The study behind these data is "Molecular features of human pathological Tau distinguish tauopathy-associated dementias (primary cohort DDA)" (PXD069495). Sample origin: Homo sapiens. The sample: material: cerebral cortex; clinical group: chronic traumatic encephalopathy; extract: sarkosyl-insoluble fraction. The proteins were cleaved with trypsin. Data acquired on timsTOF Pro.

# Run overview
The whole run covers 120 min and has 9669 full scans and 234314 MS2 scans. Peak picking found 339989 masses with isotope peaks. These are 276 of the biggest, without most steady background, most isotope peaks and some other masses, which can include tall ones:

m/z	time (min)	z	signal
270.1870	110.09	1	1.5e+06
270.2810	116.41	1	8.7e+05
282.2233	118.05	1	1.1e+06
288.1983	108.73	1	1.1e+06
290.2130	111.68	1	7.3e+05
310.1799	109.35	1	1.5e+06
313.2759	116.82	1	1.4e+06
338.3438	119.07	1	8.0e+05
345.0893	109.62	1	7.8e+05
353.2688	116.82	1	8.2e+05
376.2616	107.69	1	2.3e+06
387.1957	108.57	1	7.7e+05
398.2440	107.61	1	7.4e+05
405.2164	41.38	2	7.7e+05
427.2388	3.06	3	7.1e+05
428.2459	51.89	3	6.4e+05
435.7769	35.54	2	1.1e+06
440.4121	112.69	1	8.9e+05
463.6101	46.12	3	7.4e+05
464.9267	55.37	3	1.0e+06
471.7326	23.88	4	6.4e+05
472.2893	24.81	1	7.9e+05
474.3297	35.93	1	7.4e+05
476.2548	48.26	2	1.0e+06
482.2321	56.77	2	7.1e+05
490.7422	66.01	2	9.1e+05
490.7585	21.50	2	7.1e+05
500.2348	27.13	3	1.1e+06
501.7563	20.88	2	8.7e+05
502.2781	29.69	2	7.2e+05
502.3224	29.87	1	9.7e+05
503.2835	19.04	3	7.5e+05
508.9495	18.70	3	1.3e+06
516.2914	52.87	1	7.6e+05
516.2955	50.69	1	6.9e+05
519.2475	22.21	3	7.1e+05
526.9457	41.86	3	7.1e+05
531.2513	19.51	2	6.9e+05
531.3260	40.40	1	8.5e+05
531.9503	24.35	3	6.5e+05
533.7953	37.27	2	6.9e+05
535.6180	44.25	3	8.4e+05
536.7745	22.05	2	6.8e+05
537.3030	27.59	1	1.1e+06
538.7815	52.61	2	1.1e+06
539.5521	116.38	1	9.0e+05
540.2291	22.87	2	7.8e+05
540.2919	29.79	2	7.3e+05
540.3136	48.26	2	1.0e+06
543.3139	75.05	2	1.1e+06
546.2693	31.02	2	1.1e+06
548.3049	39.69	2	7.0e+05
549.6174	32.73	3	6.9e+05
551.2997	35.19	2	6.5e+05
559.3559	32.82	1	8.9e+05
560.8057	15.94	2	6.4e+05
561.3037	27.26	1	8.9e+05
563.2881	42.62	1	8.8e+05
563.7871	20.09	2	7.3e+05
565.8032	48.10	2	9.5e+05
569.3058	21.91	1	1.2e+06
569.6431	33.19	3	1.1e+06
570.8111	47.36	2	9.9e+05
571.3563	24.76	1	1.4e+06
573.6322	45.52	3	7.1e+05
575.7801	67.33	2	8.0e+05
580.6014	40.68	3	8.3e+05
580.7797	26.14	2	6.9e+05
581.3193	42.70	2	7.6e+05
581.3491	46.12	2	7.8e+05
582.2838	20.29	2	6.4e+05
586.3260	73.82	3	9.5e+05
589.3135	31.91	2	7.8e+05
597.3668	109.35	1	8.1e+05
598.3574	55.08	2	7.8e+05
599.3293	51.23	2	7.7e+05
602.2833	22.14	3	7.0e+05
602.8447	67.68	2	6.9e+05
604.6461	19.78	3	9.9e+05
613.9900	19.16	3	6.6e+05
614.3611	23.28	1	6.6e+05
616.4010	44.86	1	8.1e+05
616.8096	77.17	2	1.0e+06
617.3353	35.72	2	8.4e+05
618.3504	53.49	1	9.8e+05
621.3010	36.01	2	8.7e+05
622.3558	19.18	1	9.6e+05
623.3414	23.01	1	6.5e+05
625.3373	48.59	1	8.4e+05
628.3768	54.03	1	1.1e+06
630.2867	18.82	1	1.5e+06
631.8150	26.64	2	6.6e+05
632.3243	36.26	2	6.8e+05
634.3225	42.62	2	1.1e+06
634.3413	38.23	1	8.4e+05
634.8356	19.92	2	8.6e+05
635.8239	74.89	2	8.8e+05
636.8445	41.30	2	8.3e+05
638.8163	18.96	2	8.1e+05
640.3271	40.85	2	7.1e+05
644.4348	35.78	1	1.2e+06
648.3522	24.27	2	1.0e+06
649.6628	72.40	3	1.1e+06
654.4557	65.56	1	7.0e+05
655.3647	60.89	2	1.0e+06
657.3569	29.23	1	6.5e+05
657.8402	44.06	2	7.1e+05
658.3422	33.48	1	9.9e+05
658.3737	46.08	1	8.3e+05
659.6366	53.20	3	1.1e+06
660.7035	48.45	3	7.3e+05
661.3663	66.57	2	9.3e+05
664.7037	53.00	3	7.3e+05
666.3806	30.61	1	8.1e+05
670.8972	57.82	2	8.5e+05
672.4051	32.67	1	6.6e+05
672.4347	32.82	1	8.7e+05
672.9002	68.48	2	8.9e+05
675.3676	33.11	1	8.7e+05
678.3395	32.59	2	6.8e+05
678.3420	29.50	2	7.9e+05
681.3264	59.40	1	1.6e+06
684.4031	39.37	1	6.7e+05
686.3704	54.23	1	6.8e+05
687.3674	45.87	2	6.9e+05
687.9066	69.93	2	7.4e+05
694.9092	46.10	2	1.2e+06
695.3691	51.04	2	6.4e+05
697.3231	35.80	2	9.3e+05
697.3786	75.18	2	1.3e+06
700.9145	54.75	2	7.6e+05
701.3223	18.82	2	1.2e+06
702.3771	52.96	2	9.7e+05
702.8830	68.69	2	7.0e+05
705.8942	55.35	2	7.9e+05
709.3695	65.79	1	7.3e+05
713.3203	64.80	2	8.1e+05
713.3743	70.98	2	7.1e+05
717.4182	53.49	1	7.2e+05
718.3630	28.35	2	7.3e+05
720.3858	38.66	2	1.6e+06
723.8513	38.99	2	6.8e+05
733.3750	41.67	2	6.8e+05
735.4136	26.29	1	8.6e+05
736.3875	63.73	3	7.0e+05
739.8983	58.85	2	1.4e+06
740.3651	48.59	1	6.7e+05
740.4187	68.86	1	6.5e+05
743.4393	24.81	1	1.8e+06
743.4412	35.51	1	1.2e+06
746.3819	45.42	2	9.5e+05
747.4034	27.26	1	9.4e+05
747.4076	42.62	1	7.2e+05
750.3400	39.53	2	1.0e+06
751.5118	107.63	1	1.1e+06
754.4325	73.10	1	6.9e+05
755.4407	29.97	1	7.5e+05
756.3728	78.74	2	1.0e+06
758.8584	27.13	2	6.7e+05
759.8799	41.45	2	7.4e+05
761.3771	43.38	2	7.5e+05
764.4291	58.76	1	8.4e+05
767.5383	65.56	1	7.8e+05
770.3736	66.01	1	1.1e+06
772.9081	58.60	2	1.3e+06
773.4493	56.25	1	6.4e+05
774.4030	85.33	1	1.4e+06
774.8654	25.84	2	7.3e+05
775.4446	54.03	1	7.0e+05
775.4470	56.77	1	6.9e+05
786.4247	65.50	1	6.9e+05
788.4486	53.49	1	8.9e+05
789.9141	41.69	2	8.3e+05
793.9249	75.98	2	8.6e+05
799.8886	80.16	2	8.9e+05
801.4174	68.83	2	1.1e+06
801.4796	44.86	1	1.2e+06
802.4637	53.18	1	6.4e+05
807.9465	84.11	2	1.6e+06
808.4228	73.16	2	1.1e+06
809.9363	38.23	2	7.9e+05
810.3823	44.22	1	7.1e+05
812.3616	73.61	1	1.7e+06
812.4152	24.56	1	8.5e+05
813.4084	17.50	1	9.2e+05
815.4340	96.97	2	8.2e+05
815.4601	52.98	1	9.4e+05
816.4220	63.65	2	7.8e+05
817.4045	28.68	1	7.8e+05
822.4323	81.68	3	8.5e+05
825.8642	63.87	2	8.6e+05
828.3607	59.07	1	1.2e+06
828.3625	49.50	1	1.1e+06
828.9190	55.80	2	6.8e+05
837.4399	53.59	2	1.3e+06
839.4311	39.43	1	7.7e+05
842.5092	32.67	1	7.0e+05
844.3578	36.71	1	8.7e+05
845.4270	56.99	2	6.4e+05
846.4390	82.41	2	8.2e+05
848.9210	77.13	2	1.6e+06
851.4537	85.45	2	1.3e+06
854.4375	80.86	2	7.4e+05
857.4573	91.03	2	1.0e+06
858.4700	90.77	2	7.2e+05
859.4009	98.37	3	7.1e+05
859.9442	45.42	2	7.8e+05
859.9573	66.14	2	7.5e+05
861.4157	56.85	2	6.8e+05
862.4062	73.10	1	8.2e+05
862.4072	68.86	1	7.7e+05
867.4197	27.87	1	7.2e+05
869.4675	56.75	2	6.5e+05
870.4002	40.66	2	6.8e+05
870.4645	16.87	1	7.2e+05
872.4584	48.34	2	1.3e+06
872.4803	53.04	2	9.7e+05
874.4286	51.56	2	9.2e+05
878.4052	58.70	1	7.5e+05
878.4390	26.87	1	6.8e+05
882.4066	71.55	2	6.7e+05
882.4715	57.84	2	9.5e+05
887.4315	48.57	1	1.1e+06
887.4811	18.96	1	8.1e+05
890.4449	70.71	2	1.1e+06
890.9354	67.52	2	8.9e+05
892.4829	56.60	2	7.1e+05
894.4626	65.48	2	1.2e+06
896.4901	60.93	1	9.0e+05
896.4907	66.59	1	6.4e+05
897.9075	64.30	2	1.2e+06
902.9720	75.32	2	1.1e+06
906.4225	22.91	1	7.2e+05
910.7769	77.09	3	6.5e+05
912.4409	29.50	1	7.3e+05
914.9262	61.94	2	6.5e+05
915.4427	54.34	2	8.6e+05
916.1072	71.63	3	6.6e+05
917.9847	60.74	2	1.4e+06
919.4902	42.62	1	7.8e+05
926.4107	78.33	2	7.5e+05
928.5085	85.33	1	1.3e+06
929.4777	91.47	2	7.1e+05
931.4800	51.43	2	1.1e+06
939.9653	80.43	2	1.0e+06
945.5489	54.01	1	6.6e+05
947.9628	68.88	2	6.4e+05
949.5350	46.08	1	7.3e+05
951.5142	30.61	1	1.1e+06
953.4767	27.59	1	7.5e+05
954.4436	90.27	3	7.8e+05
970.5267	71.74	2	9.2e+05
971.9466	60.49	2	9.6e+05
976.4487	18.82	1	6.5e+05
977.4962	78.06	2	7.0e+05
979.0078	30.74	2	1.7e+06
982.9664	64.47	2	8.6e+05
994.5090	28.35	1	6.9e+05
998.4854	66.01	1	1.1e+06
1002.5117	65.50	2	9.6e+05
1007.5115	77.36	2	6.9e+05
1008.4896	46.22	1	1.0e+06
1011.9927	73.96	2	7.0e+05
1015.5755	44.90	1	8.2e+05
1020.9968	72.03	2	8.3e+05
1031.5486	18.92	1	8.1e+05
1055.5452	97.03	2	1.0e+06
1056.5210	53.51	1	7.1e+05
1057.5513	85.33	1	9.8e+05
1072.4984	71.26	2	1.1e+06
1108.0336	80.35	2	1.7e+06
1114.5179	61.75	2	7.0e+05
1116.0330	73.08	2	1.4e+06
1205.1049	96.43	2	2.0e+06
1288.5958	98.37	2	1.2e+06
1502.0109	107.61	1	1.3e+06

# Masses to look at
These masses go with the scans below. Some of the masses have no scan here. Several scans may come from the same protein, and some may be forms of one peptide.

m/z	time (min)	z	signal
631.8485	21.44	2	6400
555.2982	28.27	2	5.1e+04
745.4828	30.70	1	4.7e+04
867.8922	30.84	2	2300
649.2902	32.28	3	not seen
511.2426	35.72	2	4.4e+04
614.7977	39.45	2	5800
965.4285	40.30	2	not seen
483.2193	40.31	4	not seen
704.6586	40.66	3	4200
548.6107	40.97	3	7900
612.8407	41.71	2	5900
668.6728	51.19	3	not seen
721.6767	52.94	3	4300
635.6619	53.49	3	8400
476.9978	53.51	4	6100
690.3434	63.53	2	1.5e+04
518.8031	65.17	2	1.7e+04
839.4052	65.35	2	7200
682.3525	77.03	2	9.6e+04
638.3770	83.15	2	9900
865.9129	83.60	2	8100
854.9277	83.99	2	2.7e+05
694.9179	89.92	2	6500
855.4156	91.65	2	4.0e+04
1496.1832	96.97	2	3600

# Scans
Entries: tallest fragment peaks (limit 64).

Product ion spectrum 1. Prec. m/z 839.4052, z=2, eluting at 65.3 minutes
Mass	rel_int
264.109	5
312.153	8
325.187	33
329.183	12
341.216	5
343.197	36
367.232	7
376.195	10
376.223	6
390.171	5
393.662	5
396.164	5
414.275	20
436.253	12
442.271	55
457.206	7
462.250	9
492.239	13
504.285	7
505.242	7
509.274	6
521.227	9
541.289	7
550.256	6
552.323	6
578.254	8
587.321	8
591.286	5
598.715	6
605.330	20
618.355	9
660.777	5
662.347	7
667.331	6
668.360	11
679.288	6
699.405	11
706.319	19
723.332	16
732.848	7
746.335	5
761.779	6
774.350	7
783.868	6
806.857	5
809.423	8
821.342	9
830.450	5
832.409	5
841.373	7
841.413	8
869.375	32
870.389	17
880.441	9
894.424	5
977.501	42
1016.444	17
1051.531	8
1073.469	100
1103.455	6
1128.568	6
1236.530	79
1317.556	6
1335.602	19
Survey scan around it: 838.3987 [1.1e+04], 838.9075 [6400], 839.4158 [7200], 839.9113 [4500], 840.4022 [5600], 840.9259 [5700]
Proposed sequence: ITQVYGFYDEC(pam)LR (confident, 99%)
Identified fragments: y8 at 1073.469; y9 at 1236.530; b4 at 442.271; b3 at 343.197; b3-H2O at 325.187; y6 at 869.375; b5 at 605.330; y10 at 1335.602; y5 at 706.319; y7 at 1016.444; y11-H2O^2 at 723.332; int(TQV) at 329.183; y3 at 462.250; b7 at 809.423; b5-H2O at 587.321; y12-NH3^2 at 774.350; b6 at 662.347; y4 at 591.286

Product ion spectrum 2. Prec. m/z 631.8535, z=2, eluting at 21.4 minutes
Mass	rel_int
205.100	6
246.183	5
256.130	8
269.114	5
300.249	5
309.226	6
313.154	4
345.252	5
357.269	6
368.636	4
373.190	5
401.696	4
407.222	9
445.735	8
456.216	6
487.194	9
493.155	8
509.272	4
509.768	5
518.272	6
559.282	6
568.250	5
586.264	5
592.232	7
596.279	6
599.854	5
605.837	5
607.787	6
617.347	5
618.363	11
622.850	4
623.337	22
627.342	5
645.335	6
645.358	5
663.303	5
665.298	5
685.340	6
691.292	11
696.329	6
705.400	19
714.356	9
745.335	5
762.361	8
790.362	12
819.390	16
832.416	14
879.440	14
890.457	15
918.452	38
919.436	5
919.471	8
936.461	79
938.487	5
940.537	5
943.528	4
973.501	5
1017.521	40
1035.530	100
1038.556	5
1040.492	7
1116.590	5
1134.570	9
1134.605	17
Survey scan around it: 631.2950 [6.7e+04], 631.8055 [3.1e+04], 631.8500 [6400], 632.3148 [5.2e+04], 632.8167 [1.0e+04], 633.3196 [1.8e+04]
Proposed sequence: KVVGC(pam)SC(pam)VVVK (confident, 99%)
Identified fragments: y9 at 1035.530; y8 at 936.461; b9 at 1017.521; b8 at 918.452; precursor-NH3^2 at 623.337; y6 at 705.400; y10 at 1134.605; b7 at 819.390; a8 at 890.457; y7 at 879.440; y5 at 618.363; int(GC(pam)SC(pam)) at 493.155; b3-H2O at 309.226; y9^2 at 518.272; y10-NH3^2 at 559.282; b6 at 645.335; b10 at 1116.590; int(C(pam)VV) at 373.190; y8-NH3 at 919.436; y3 at 345.252; a6 at 617.347; y2 at 246.183; precursor-H2O^2 at 622.850; b9^2 at 509.272

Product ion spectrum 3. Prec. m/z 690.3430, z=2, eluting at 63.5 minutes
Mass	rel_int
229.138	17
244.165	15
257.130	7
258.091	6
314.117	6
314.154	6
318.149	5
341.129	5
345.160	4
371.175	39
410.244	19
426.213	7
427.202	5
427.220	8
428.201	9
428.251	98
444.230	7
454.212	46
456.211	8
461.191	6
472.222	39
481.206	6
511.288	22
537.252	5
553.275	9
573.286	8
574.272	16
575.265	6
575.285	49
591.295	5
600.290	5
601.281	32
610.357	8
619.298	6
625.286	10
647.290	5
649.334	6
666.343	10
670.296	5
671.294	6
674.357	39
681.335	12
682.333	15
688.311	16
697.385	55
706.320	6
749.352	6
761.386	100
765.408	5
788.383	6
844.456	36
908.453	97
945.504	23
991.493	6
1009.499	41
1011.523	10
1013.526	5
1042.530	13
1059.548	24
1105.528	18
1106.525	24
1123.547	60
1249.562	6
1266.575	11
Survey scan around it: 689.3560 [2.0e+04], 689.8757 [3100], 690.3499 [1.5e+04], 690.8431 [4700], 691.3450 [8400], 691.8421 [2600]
Proposed sequence: (+26)-IMNSFSVM(ox)PSPK (leaning, 80%)
Identified fragments: y7 at 761.386; y4 at 428.251; y8 at 908.453; y7-CH4SO at 697.385; y5 at 575.285; b4-H2O at 454.212; b4 at 472.222; y6 at 674.357; y8-CH4SO at 844.456; b5-H2O at 601.281; y5-CH4SO at 511.288; y4-H2O at 410.244; b6-H2O at 688.311; y2 at 244.165; precursor-H2O^2 at 681.335; y6-CH4SO at 610.357; a4 at 444.230; b6 at 706.320; b5 at 619.298; a5 at 591.295

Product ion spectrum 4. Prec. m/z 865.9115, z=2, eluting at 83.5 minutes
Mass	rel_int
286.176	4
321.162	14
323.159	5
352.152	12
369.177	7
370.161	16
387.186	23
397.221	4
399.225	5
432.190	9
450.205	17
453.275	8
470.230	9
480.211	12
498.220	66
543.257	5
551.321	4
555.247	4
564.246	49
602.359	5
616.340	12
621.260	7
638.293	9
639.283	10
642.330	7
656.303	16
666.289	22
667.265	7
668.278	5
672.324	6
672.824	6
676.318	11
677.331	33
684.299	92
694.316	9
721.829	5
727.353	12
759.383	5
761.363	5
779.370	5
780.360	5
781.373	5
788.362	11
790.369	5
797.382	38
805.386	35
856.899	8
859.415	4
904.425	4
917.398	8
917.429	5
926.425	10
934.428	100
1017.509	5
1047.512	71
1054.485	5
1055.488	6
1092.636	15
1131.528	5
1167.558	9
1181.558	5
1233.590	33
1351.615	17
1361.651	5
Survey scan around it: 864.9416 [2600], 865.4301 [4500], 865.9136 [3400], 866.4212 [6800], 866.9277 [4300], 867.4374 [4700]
Proposed sequence: (+26)-ELDQWVEQLNEC(pam)K (leaning, 75%)
Identified fragments: y7 at 934.428; y4 at 564.246; b6 at 797.382; y6 at 805.386; y5 at 677.331; y3 at 450.205; y2 at 321.162; y12^2 at 788.362; b7 at 926.425; y3-H2O at 432.190; b9 at 1167.558; y7-NH3 at 917.398; precursor-H2O^2 at 856.899; b8 isotope at 1055.488; b6-NH3 at 780.360; b8 at 1054.485; b6-H2O at 779.370; int(LDQW) at 543.257

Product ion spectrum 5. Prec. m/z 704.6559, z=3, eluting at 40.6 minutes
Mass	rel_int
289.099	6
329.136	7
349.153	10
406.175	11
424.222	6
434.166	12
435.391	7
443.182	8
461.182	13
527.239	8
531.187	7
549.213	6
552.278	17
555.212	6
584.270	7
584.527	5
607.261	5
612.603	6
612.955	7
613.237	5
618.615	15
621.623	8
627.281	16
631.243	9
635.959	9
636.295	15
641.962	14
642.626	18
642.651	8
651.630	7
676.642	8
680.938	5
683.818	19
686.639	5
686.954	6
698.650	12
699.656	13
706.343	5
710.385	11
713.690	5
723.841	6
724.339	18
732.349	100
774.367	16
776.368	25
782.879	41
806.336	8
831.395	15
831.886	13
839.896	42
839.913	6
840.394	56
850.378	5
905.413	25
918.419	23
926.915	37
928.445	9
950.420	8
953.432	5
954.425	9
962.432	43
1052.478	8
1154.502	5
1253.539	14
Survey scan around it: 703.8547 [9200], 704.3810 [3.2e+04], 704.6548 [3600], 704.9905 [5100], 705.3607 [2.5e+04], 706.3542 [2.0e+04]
Proposed sequence: STAC(pam)NTPLSNFESHQNYK (confident, 99%)
Identified fragments: y12^2 at 732.349; y14^2 isotope at 840.394; y16^2 at 962.432; y14^2 at 839.896; y13^2 at 782.879; y15^2 at 926.915; y7 at 905.413; y6 at 776.368; y11^2 at 683.818; y4 at 552.278; y13-NH3^2 at 774.367; y10^2 at 627.281; y10 at 1253.539; y16^3 at 641.962; int(TAC(pam)N) at 461.182; b4 at 434.166; precursor-H2O^3 at 698.650; a4 at 406.175; int(SNF) at 349.153; b6-H2O at 631.243; y8 at 1052.478; b5-NH3 at 531.187; y12-NH3^2 at 723.841; y3 at 424.222; y16-H2O^2 at 953.432

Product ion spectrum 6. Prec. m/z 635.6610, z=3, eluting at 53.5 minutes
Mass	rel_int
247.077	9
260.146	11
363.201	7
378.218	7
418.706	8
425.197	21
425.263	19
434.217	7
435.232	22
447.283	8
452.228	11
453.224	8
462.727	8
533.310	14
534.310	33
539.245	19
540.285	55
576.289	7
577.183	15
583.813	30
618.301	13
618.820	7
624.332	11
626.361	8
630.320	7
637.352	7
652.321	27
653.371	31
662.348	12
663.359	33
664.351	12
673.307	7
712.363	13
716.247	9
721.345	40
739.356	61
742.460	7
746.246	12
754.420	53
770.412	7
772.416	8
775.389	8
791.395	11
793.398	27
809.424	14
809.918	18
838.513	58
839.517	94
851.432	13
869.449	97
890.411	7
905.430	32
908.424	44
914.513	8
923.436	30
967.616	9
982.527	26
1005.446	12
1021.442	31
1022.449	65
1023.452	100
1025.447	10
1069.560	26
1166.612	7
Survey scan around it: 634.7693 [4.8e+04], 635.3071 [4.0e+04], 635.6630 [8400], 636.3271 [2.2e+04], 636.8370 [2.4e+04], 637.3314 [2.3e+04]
Proposed sequence: C(pam)LHGGLSPSIDTLDHIR (confident, 99%)
Identified fragments: y7 at 869.449; b7 at 739.356; y4 at 540.285; y6 at 754.420; b7-H2O at 721.345; b9-H2O at 905.430; y5 at 653.371; b9 at 923.436; y10^2 at 583.813; b6 at 652.321; y8 at 982.527; y9 at 1069.560; y7^2 at 435.232; b3 at 425.197; b5 at 539.245; y3 at 425.263; y15^2 at 809.424; y7-H2O at 851.432; a6 at 624.332; a2 at 260.146; b9-H2O^2 at 453.224; b8^2 at 418.706; y10 at 1166.612; y11-NH3^2 at 618.820; b11^2 at 576.289

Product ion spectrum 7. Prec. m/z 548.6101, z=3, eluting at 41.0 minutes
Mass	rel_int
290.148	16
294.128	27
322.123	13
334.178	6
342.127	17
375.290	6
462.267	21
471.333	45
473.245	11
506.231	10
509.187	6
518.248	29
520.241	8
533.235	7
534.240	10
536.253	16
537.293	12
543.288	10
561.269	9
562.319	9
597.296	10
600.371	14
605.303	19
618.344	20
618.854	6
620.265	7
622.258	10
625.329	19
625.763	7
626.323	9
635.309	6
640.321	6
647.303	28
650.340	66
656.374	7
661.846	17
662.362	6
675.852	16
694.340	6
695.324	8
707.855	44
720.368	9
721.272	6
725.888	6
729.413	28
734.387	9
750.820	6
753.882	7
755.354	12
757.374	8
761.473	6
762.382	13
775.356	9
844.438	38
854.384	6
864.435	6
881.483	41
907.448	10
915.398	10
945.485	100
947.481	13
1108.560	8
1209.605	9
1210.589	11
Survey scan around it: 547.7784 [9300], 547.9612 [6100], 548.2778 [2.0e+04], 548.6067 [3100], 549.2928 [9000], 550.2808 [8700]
Proposed sequence: C(pam)FITYTDEEPVKK (confident, 99%)
Identified fragments: y8 at 945.485; y4 at 471.333; y7 at 844.438; b4-H2O at 518.248; y6 at 729.413; a2 at 294.128; y10^2 at 605.303; y11^2 at 661.846; b4 at 536.253; y5 at 600.371; b2 at 322.123; y8^2 at 473.245; b7 at 915.398; y10 at 1209.605; y9 at 1108.560; int(YTDE) at 509.187

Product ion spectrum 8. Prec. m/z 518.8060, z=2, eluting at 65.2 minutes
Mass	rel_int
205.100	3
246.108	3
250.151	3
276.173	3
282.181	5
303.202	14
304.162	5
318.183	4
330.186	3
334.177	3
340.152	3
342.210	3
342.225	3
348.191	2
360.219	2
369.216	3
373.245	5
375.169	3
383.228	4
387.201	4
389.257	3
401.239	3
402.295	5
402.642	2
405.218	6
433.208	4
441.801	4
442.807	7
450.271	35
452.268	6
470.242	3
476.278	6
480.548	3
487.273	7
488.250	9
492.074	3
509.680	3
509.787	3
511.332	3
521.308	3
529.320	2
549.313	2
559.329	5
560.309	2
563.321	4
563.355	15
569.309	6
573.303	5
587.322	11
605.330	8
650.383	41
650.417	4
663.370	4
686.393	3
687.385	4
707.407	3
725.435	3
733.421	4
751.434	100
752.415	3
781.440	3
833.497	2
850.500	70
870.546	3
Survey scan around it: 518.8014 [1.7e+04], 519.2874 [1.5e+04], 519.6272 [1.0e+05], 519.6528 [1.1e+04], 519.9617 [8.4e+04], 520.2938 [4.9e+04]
Proposed sequence: SVVTSIFGVK (fairly confident, 95%)
Identified fragments: y7 at 751.434; y8 at 850.500; y6 at 650.383; y4 at 450.271; y5 at 563.355; y3 at 303.202; y5^2 at 282.181; y7-H2O at 733.421; int(IFG) at 318.183; b4-H2O at 369.216; int(VTSI) at 401.239; int(SIF) at 348.191

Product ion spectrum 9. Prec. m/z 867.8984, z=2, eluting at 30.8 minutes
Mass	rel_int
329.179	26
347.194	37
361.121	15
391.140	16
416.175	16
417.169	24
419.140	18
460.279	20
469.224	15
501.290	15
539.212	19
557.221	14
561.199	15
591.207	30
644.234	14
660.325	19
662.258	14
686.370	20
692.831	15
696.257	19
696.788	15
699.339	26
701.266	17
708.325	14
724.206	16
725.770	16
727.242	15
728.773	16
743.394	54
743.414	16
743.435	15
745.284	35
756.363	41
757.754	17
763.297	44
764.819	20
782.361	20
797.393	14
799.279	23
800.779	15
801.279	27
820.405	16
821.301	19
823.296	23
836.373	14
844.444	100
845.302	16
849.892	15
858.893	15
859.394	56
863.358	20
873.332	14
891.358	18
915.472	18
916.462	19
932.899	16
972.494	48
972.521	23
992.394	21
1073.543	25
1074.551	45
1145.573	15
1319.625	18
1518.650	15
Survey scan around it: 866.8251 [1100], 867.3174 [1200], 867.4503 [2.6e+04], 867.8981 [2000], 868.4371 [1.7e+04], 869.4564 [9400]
Proposed sequence: ATEDC(pam)ATGATGPELEAK (confident, 99%)
Identified fragments: y8 at 844.444; precursor-NH3^2 at 859.394; y7 at 743.394; y10 at 972.494; b7 at 763.297; y3 at 347.194; b7-H2O at 745.284; b5 at 591.207; y3-H2O at 329.179; y11 at 1073.543; b4 at 417.169; b10 at 992.394; y6 at 686.370; y4 at 460.279; a9 at 863.358; b9 at 891.358; y9 at 915.472; int(DC(pam)A) at 361.121; precursor-H2O^2 at 858.893; b9-H2O at 873.332; b6-H2O at 644.234; b6 at 662.258; y14-H2O^2 at 708.325

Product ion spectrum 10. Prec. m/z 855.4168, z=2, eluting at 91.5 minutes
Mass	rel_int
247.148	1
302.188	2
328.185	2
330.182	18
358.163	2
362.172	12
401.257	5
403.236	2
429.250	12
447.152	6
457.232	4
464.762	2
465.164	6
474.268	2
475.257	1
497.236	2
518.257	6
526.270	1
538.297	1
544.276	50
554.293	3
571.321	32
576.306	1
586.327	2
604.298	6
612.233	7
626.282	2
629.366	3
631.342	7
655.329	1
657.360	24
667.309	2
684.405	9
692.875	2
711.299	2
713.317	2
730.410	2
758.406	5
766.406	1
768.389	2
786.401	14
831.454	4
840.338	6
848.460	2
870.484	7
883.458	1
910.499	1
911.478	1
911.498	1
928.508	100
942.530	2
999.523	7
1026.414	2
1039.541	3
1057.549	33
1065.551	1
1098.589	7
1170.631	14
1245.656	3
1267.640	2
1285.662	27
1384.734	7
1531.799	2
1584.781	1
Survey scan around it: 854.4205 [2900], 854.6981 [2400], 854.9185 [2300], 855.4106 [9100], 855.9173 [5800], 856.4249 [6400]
Proposed sequence: NSSC(pam)FVEWIPNNVK as its M+2 isotope (fairly confident, 90%)
Identified fragments: y5 at 571.321; y6 at 684.405; y8 at 999.523; y7 at 870.484; y9 at 1098.589; y5-NH3 at 554.293; y10 at 1245.656; y4 at 474.268

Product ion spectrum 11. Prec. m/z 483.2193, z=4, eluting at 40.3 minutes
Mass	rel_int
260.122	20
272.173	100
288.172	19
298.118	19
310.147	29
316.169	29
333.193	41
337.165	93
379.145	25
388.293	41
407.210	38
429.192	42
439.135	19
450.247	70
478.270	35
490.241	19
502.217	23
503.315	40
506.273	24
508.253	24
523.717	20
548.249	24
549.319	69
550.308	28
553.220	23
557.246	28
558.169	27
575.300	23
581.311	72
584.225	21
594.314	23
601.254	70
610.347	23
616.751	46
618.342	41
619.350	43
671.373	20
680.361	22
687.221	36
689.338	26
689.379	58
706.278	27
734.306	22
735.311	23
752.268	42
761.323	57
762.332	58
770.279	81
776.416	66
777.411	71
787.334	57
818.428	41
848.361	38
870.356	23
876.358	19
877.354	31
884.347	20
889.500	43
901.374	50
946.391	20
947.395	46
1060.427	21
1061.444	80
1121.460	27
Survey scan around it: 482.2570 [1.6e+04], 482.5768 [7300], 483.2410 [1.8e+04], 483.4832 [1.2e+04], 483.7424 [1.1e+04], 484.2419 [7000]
Proposed sequence: AHQLVMEGYNWC(pam)HDR (confident, 99%)
Identified fragments: b3 at 337.165; y4 at 601.254; b4 at 450.247; b5 at 549.319; y5 at 787.334; y6 at 901.374; y9-H2O^2 at 616.751; y8 at 1121.460; b6 at 680.361; y4-NH3 at 584.225; y6-NH3 at 884.347; y7-H2O^2 at 523.717
Probably co-isolated: NQWQLSADDLKK, charge 3, m/z 482.58; its peaks: y3 at 388.293; b3 at 429.192; b4 at 557.246; y7 at 776.416; y8 at 889.500

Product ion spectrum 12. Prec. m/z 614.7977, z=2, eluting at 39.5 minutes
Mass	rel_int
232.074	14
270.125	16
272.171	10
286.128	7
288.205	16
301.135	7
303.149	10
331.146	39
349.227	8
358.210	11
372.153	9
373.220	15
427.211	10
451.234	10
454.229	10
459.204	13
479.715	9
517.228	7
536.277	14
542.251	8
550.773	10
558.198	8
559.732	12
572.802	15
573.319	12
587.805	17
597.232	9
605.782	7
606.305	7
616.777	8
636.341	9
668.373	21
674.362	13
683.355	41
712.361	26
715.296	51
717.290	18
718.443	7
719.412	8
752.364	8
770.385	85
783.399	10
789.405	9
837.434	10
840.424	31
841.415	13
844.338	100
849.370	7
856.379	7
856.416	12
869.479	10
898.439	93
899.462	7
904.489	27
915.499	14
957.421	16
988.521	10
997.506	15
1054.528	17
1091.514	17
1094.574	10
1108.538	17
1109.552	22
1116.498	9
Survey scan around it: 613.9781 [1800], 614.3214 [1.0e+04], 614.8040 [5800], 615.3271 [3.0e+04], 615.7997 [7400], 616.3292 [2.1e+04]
Proposed sequence: C(pam)GVQSFYTPR (confident, 99%)
Identified fragments: y7 at 898.439; y6 at 770.385; y5 at 683.355; b3 at 331.146; y9 at 1054.528; b8 at 957.421; y3 at 373.220; y8 at 997.506; y4 at 536.277; b2 at 232.074; b4 at 459.204; a3 at 303.149; y2 at 272.171; y6-H2O at 752.364; precursor-H2O^2 at 605.782; b7 at 856.379

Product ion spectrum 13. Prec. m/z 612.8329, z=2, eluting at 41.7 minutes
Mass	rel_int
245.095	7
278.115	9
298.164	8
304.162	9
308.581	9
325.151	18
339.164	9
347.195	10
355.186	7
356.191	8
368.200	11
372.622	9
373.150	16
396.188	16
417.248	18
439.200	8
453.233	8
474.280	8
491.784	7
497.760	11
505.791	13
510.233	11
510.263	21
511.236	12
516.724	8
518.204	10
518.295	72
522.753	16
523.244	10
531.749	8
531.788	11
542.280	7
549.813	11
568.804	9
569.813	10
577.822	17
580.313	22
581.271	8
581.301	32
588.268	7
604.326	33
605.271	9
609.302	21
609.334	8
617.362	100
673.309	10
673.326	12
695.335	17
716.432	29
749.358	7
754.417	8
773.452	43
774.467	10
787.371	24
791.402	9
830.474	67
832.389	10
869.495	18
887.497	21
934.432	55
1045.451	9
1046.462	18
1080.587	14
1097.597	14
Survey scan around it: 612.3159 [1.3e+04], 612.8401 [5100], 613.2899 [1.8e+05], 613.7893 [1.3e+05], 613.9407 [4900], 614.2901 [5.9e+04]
Proposed sequence: not identified

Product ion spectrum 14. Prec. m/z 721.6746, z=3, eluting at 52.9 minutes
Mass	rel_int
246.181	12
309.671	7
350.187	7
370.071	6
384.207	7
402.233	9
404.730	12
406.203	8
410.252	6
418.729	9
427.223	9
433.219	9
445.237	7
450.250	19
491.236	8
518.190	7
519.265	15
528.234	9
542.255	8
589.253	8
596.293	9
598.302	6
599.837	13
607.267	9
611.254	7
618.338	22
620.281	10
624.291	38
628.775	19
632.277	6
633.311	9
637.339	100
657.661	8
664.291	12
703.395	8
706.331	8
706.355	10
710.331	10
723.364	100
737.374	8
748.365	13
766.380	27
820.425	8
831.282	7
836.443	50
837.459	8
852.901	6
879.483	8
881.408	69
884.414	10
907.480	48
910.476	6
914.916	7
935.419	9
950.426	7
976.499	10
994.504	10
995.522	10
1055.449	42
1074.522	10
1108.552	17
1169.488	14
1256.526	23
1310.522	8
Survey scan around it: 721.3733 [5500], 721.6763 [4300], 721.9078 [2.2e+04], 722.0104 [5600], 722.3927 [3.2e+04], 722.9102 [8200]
Proposed sequence: QAHLC(pam)VLASNC(pam)DEPMYVK (confident, 99%)
Identified fragments: b6 at 723.364; y5 at 637.339; y7 at 881.408; b7 at 836.443; b8 at 907.480; y8 at 1055.449; b5 at 624.291; y6 at 766.380; y10 at 1256.526; y10^2 at 628.775; b4 at 450.250; b10 at 1108.552; y9 at 1169.488; y6-H2O at 748.365; y11^2 at 664.291; y2 at 246.181; b9 at 994.504; b9-H2O at 976.499; b4-NH3 at 433.219; y8^2 at 528.234; b7^2 at 418.729; b5-NH3 at 607.267; b6-NH3 at 706.331; a8 at 879.483; y11-NH3 at 1310.522; b8-H2O^2 at 445.237; b16-H2O^2 at 950.426

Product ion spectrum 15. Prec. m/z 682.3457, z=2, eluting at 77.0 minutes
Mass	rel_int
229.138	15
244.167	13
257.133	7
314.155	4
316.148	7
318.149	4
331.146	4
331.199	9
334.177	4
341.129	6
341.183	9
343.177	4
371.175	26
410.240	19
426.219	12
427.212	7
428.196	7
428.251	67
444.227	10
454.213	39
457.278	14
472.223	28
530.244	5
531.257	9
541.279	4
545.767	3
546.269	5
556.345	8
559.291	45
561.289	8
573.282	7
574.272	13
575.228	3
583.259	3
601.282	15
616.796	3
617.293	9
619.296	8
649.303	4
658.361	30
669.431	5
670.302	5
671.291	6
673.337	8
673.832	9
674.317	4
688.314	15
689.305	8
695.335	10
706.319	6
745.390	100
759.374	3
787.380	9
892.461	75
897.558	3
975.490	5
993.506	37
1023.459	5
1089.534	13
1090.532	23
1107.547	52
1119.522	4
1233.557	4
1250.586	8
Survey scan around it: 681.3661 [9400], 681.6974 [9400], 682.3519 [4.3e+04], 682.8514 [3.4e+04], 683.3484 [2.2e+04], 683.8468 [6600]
Proposed sequence: (+26)-IMNSFSVMPSPK (fairly confident, 85%)
Identified fragments: y7 at 745.390; y8 at 892.461; y4 at 428.251; y5 at 559.291; b4-H2O at 454.213; y6 at 658.361; b4 at 472.223; y4-H2O at 410.240; b6-H2O at 688.314; b5-H2O at 601.282; y2 at 244.167; a4 at 444.227; precursor-NH3^2 at 673.832; b7-H2O at 787.380; y3 at 331.199; b6-NH3 at 689.305; b5 at 619.296; precursor-H2O^2 at 673.337; b6 at 706.319; y5-H2O at 541.279; int(FSV) at 334.177; int(SVM) at 318.149

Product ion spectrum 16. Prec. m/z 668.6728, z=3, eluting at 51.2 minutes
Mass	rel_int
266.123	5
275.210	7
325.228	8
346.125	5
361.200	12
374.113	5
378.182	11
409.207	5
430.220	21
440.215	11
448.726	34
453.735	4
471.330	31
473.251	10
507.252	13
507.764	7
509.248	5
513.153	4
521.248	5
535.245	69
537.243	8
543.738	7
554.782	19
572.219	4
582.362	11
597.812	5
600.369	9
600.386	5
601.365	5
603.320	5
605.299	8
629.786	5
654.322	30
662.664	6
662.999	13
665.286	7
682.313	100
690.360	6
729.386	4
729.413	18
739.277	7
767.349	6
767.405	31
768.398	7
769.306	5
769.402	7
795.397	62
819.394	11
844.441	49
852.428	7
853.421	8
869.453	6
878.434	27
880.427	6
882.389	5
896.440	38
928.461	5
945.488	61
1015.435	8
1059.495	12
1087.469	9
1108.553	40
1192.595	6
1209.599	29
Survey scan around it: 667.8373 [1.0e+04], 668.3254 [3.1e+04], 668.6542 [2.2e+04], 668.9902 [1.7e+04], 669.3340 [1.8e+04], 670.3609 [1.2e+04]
Compared with scan 7, the neutral mass is about 360.19 Da heavier. Shared peaks include scan 7's y5, y6, y7, y8, y8^2, y9, y10 and y10^2. Moved by the same mass: scan 7's b2 to 682.313 (b5 here), b4 to 896.440 (b7 here).
Proposed sequence: RGFC(pam)FITYTDEEPVKK (confident, 99%)
Identified fragments: b5 at 682.313; b4 at 535.245; b6 at 795.397; y8 at 945.488; y7 at 844.441; y9 at 1108.553; b7 at 896.440; b7^2 at 448.726; y4 at 471.330; a6 at 767.405; a5 at 654.322; y10 at 1209.599; b7-H2O at 878.434; y9^2 at 554.782; y6 at 729.413; precursor-NH3^3 at 662.999; a4 at 507.252; b3 at 361.200; b8 at 1059.495; b7-NH3^2 at 440.215; y5-H2O at 582.362; y8^2 at 473.251; y5 at 600.369; y10^2 at 605.299; y2 at 275.210; b5-NH3 at 665.286; precursor-H2O^3 at 662.664; b12^2 at 767.349; b8-H2O^2 at 521.248; y8-NH3 at 928.461; int(TDE) at 346.125; b10-NH3^2 at 629.786

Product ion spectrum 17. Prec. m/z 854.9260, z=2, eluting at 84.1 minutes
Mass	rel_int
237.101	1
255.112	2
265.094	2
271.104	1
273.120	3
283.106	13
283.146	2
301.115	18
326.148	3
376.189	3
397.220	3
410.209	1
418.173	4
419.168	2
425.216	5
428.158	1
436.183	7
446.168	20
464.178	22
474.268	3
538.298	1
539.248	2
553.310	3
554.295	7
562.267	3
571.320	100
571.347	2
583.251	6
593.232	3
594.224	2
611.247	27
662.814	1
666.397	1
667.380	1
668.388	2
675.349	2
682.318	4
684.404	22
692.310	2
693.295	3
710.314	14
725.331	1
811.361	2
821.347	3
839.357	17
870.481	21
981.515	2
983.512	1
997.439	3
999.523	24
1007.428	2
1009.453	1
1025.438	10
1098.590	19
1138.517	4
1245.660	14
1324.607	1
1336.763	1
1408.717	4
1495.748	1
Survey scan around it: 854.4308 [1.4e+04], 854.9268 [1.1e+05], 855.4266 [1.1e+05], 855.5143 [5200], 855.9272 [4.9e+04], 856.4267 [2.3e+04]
Proposed sequence: NSSC(pam)FVEWIPNNVK as its M+1 isotope (fairly confident, 90%)
Identified fragments: y5 at 571.320; y8 at 999.523; y6 at 684.404; y7 at 870.481; y9 at 1098.590; y10 at 1245.660; y5-NH3 at 554.295; int(PNNV) at 425.216; y4 at 474.268; int(FVEW) at 562.267; int(WIP) at 397.220; int(FVE) at 376.189; y8-H2O at 981.515; y6-NH3 isotope at 668.388; y6-NH3 at 667.380; b3-H2O at 271.104

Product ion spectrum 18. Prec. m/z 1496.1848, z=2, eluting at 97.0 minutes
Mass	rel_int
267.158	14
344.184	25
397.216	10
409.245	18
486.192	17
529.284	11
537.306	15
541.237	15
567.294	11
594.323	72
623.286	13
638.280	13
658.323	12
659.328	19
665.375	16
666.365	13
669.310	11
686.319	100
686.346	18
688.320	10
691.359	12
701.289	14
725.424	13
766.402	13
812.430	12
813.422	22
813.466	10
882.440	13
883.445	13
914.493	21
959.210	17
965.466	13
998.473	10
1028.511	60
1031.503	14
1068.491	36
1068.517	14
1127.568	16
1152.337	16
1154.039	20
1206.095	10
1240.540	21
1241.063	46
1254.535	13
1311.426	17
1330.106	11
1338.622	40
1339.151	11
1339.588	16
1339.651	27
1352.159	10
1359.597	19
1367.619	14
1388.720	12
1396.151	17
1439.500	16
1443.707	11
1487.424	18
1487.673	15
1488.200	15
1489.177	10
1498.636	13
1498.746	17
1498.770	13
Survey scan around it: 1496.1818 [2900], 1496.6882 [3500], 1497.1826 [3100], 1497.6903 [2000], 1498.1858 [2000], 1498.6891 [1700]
Proposed sequence: DSLPVC(pam)PVDASGC(pam)FTTEVTDFAGQYVK (fairly confident, 90%)
Identified fragments: b6 at 686.319; y5 at 594.323; y9 at 1028.511; y24^2 at 1338.622; b10 at 1068.491; y12-H2O at 1339.651; y22^2 at 1240.540; y3 at 409.245; y10 at 1127.568; y4 at 537.306; precursor-NH3^2 at 1487.673; b8 isotope at 883.445; b8 at 882.440; y7 at 812.430; a6 at 658.323; int(PVC(pam)PV) at 567.294; y24-NH3^2 at 1330.106

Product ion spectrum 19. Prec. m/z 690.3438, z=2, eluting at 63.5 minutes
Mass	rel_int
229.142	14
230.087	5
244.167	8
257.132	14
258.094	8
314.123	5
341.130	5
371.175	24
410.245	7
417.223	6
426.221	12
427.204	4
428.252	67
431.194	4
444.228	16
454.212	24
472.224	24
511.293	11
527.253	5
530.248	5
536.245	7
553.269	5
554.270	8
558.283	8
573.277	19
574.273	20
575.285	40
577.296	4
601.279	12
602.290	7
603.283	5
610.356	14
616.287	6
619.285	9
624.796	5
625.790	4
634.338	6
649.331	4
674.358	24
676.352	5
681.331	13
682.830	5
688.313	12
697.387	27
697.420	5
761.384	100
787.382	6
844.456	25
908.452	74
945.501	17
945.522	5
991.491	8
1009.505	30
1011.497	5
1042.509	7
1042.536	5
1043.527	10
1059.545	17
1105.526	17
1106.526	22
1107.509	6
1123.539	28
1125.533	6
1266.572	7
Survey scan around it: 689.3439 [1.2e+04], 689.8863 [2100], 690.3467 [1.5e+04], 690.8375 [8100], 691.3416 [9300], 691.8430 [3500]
Against scan 15, this peptide measures about 16.00 Da heavier. Shared peaks include that scan's b4, b5, y2 and y4. Moved by the same mass: scan 15's y5 to 575.285, y6 to 674.358, y7 to 761.384, y8 to 908.452.
Proposed sequence: (+26)-IMNSFSVM(ox)PSPK (fairly confident, 85%)
Identified fragments: y7 at 761.384; y8 at 908.452; y4 at 428.252; y5 at 575.285; y7-CH4SO at 697.387; y8-CH4SO at 844.456; b4 at 472.224; b4-H2O at 454.212; y6 at 674.358; a4 at 444.228; y6-CH4SO at 610.356; precursor-H2O^2 at 681.331; b6-H2O at 688.313; b5-H2O at 601.279; b5 at 619.285; y2 at 244.167; y4-H2O at 410.245; b7-H2O at 787.382; int(SVM(ox)P) at 431.194

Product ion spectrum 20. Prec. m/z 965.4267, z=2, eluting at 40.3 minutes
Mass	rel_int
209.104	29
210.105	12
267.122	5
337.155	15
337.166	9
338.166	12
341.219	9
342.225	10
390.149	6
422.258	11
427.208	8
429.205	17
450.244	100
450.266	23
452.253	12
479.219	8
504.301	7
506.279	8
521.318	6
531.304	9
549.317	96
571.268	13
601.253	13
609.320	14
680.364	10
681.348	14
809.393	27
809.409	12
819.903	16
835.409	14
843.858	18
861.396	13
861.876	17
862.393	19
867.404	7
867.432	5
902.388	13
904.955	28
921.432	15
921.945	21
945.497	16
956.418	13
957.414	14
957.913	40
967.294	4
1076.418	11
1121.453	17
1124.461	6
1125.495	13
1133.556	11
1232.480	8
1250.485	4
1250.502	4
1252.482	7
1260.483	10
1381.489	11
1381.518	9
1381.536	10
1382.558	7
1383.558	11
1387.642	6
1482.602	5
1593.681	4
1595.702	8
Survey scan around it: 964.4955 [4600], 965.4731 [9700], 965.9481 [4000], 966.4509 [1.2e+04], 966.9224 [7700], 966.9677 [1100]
The same neutral mass as scan 11, at another charge and at about the same time. The peaks in common include scan 11's b3, b4, b5, b6, y4 and y8.
Proposed sequence: AHQLVMEGYNWC(pam)HDR (confident, 99%)
Identified fragments: b4 at 450.244; b5 at 549.317; b2 at 209.104; b7 at 809.393; y8 at 1121.453; y4 at 601.253; y13^2 at 861.396; b10-H2O at 1125.495; precursor-H2O^2 at 956.418; y10 at 1381.536; b6 at 680.364; b3 at 337.166; int(QLV) at 341.219; b5-H2O at 531.304; y3 at 427.208; y9-H2O at 1232.480; a5 at 521.318; y12 at 1593.681; y9 at 1250.502

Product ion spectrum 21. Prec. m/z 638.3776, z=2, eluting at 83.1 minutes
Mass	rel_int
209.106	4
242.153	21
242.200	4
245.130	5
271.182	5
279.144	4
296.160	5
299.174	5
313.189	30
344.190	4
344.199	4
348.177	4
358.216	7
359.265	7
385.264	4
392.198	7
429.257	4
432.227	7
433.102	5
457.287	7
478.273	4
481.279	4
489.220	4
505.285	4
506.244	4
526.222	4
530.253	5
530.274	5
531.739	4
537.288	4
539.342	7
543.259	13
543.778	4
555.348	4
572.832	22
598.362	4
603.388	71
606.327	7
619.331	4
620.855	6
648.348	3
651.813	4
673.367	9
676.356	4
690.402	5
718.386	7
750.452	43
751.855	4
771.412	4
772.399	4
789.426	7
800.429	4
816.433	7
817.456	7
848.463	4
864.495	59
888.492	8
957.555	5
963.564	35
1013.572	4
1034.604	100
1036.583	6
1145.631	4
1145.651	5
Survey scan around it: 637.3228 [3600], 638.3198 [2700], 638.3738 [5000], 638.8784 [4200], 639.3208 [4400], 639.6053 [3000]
Proposed sequence: LQAVNFPFLVK (confident, 99%)
Identified fragments: y9 at 1034.604; y5 at 603.388; y7 at 864.495; y6 at 750.452; y8 at 963.564; b3 at 313.189; b2 at 242.153; b6 at 673.367; int(FPF) at 392.198; y3 at 359.265; int(AVNF) at 432.227; b3-NH3 at 296.160; int(FP) at 245.130; y10-NH3 at 1145.631; int(FPFL) at 505.285; int(NFPF) at 506.244

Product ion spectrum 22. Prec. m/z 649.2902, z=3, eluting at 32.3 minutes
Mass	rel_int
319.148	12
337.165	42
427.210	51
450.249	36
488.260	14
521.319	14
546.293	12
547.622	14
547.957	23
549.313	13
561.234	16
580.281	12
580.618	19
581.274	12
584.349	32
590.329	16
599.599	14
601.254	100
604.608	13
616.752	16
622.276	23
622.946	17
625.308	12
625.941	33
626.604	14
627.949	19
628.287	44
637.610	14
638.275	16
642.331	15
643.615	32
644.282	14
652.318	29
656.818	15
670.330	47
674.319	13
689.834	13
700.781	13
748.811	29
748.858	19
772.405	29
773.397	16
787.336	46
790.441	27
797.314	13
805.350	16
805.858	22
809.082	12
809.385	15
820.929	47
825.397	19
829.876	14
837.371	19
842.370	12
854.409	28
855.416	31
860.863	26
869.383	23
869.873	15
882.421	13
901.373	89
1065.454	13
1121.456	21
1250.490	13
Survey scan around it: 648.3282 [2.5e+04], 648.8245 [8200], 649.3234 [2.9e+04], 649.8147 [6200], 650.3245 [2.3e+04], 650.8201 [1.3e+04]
Relative to scan 11, this peptide measures about 16.00 Da heavier. Recurring here: that scan's b3, b4, b5, y4, y5, y6 and y8.
Proposed sequence: AHQLVM(ox)EGYNWC(pam)HDR (confident, 99%)
Identified fragments: y4 at 601.254; y6 at 901.373; y3 at 427.210; y5 at 787.336; b3 at 337.165; b4 at 450.249; precursor-NH3^3 at 643.615; y11^2 at 748.811; y13-NH3^2 at 860.863; y13^2 at 869.383; y12^2 isotope at 805.858; y8 at 1121.456; b7 at 825.397; y9-H2O^2 at 616.752; y8^2 at 561.234; y12^2 at 805.350; a5 at 521.319; int(QLVM(ox)) at 488.260; b5 at 549.313; y9 at 1250.490; b8 at 882.421; b3-H2O at 319.148

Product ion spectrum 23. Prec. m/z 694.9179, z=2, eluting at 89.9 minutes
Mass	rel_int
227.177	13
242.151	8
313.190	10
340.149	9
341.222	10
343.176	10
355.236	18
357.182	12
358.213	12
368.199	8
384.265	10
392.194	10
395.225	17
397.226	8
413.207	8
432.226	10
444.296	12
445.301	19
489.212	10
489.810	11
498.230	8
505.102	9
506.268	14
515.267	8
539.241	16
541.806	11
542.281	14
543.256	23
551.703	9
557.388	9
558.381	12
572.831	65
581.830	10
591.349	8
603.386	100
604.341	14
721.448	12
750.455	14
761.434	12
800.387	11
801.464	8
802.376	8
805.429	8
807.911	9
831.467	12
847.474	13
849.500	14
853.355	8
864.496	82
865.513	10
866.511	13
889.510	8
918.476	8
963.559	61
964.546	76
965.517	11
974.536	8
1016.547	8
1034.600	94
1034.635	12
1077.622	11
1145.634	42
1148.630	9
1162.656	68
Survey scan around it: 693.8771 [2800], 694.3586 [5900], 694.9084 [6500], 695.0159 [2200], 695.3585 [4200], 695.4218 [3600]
Against scan 21, this peptide measures about 113.08 Da heavier. Recurring here: that scan's y5, y6, y7, y8 and y9. Moved by the same mass: scan 21's b2 to 355.236 (b3 here).
Proposed sequence: ILQAVNFPFLVK (confident, 99%)
Identified fragments: y5 at 603.386; y9 at 1034.600; y7 at 864.496; y10 at 1162.656; y8 at 963.559; y10-NH3 at 1145.634; b3 at 355.236; y6 at 750.455; b2 at 227.177; y7-NH3 at 847.474; int(PFL) at 358.213; y10^2 at 581.830; int(FPF) at 392.194; int(AVNF) at 432.226; int(LQ) at 242.151

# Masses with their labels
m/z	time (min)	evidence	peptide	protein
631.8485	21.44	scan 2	KVVGC(pam)SC(pam)VVVK	RPS12
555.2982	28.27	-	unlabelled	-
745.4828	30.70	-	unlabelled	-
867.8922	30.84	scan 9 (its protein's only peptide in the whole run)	ATEDC(pam)ATGATGPELEAK	PALM3 (rests on one peptide)
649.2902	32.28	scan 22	AHQLVM(ox)EGYNWC(pam)HDR	PPP2CB (or a close relative)
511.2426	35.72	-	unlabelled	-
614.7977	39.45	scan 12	C(pam)GVQSFYTPR	CENPV
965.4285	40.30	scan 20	AHQLVMEGYNWC(pam)HDR	PPP2CB (or a close relative)
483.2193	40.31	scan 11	AHQLVMEGYNWC(pam)HDR	PPP2CB (or a close relative)
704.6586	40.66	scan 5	STAC(pam)NTPLSNFESHQNYK	IARS1
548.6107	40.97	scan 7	C(pam)FITYTDEEPVKK	HNRNPDL
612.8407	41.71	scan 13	unlabelled	-
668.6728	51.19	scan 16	RGFC(pam)FITYTDEEPVKK	HNRNPDL
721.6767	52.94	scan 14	QAHLC(pam)VLASNC(pam)DEPMYVK	RPS12
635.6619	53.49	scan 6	C(pam)LHGGLSPSIDTLDHIR	PPP2CB (or a close relative)
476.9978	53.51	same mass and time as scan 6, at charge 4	C(pam)LHGGLSPSIDTLDHIR	PPP2CB (or a close relative)
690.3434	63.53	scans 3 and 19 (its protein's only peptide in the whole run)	(+26)-IMNSFSVM(ox)PSPK	TUBB1 (rests on one peptide)
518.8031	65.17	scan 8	SVVTSIFGVK	IARS1
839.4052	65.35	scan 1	ITQVYGFYDEC(pam)LR	PPP2CB (or a close relative)
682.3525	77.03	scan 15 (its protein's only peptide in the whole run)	(+26)-IMNSFSVMPSPK	TUBB1 (rests on one peptide)
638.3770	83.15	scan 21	LQAVNFPFLVK	PRKACA
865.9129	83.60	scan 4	(+26)-ELDQWVEQLNEC(pam)K (uncertain)	PPP2CB, if the peptide is right
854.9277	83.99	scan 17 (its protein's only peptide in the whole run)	NSSC(pam)FVEWIPNNVK as its M+1 isotope	TUBB1 (rests on one peptide)
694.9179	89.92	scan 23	ILQAVNFPFLVK	PRKACA
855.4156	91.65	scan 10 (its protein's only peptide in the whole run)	NSSC(pam)FVEWIPNNVK as its M+2 isotope	TUBB1 (rests on one peptide)
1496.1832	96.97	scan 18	DSLPVC(pam)PVDASGC(pam)FTTEVTDFAGQYVK	IARS1

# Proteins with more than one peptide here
- Scans 1, 6, 11, 20 and 22: 3 peptides of Serine/threonine-protein phosphatase 2A catalytic subunit beta isoform (PPP2CB, P62714). These scans cover residues 123-135, 165-181 and 240-254 of its 309 residues. Each could also come from a close relative. Scan 4 may belong here too.
- Scans 2 and 14: 2 peptides of Small ribosomal subunit protein eS12 (RPS12, P25398). These scans cover residues 46-63 and 102-112 of its 132 residues.
- Scans 5, 8 and 18: 3 peptides of Isoleucine--tRNA ligase, cytoplasmic (IARS1, P41252). These scans cover residues 182-199, 345-371 and 1116-1125 of its 1262 residues.
- Scans 7 and 16: 2 peptides of Heterogeneous nuclear ribonucleoprotein D-like (HNRNPDL, O14979). These scans cover residues 274-289 of its 420 residues.
- Scans 10, 15, 17 and 19: 2 peptides of Tubulin beta-1 chain (TUBB1, Q9H4B7). These scans cover residues 163-174 and 337-350 of its 451 residues. Scan 3 may belong here too.
- Scans 21 and 23: 2 peptides of cAMP-dependent protein kinase catalytic subunit alpha (PRKACA, P17612). These scans cover residues 95-106 of its 351 residues.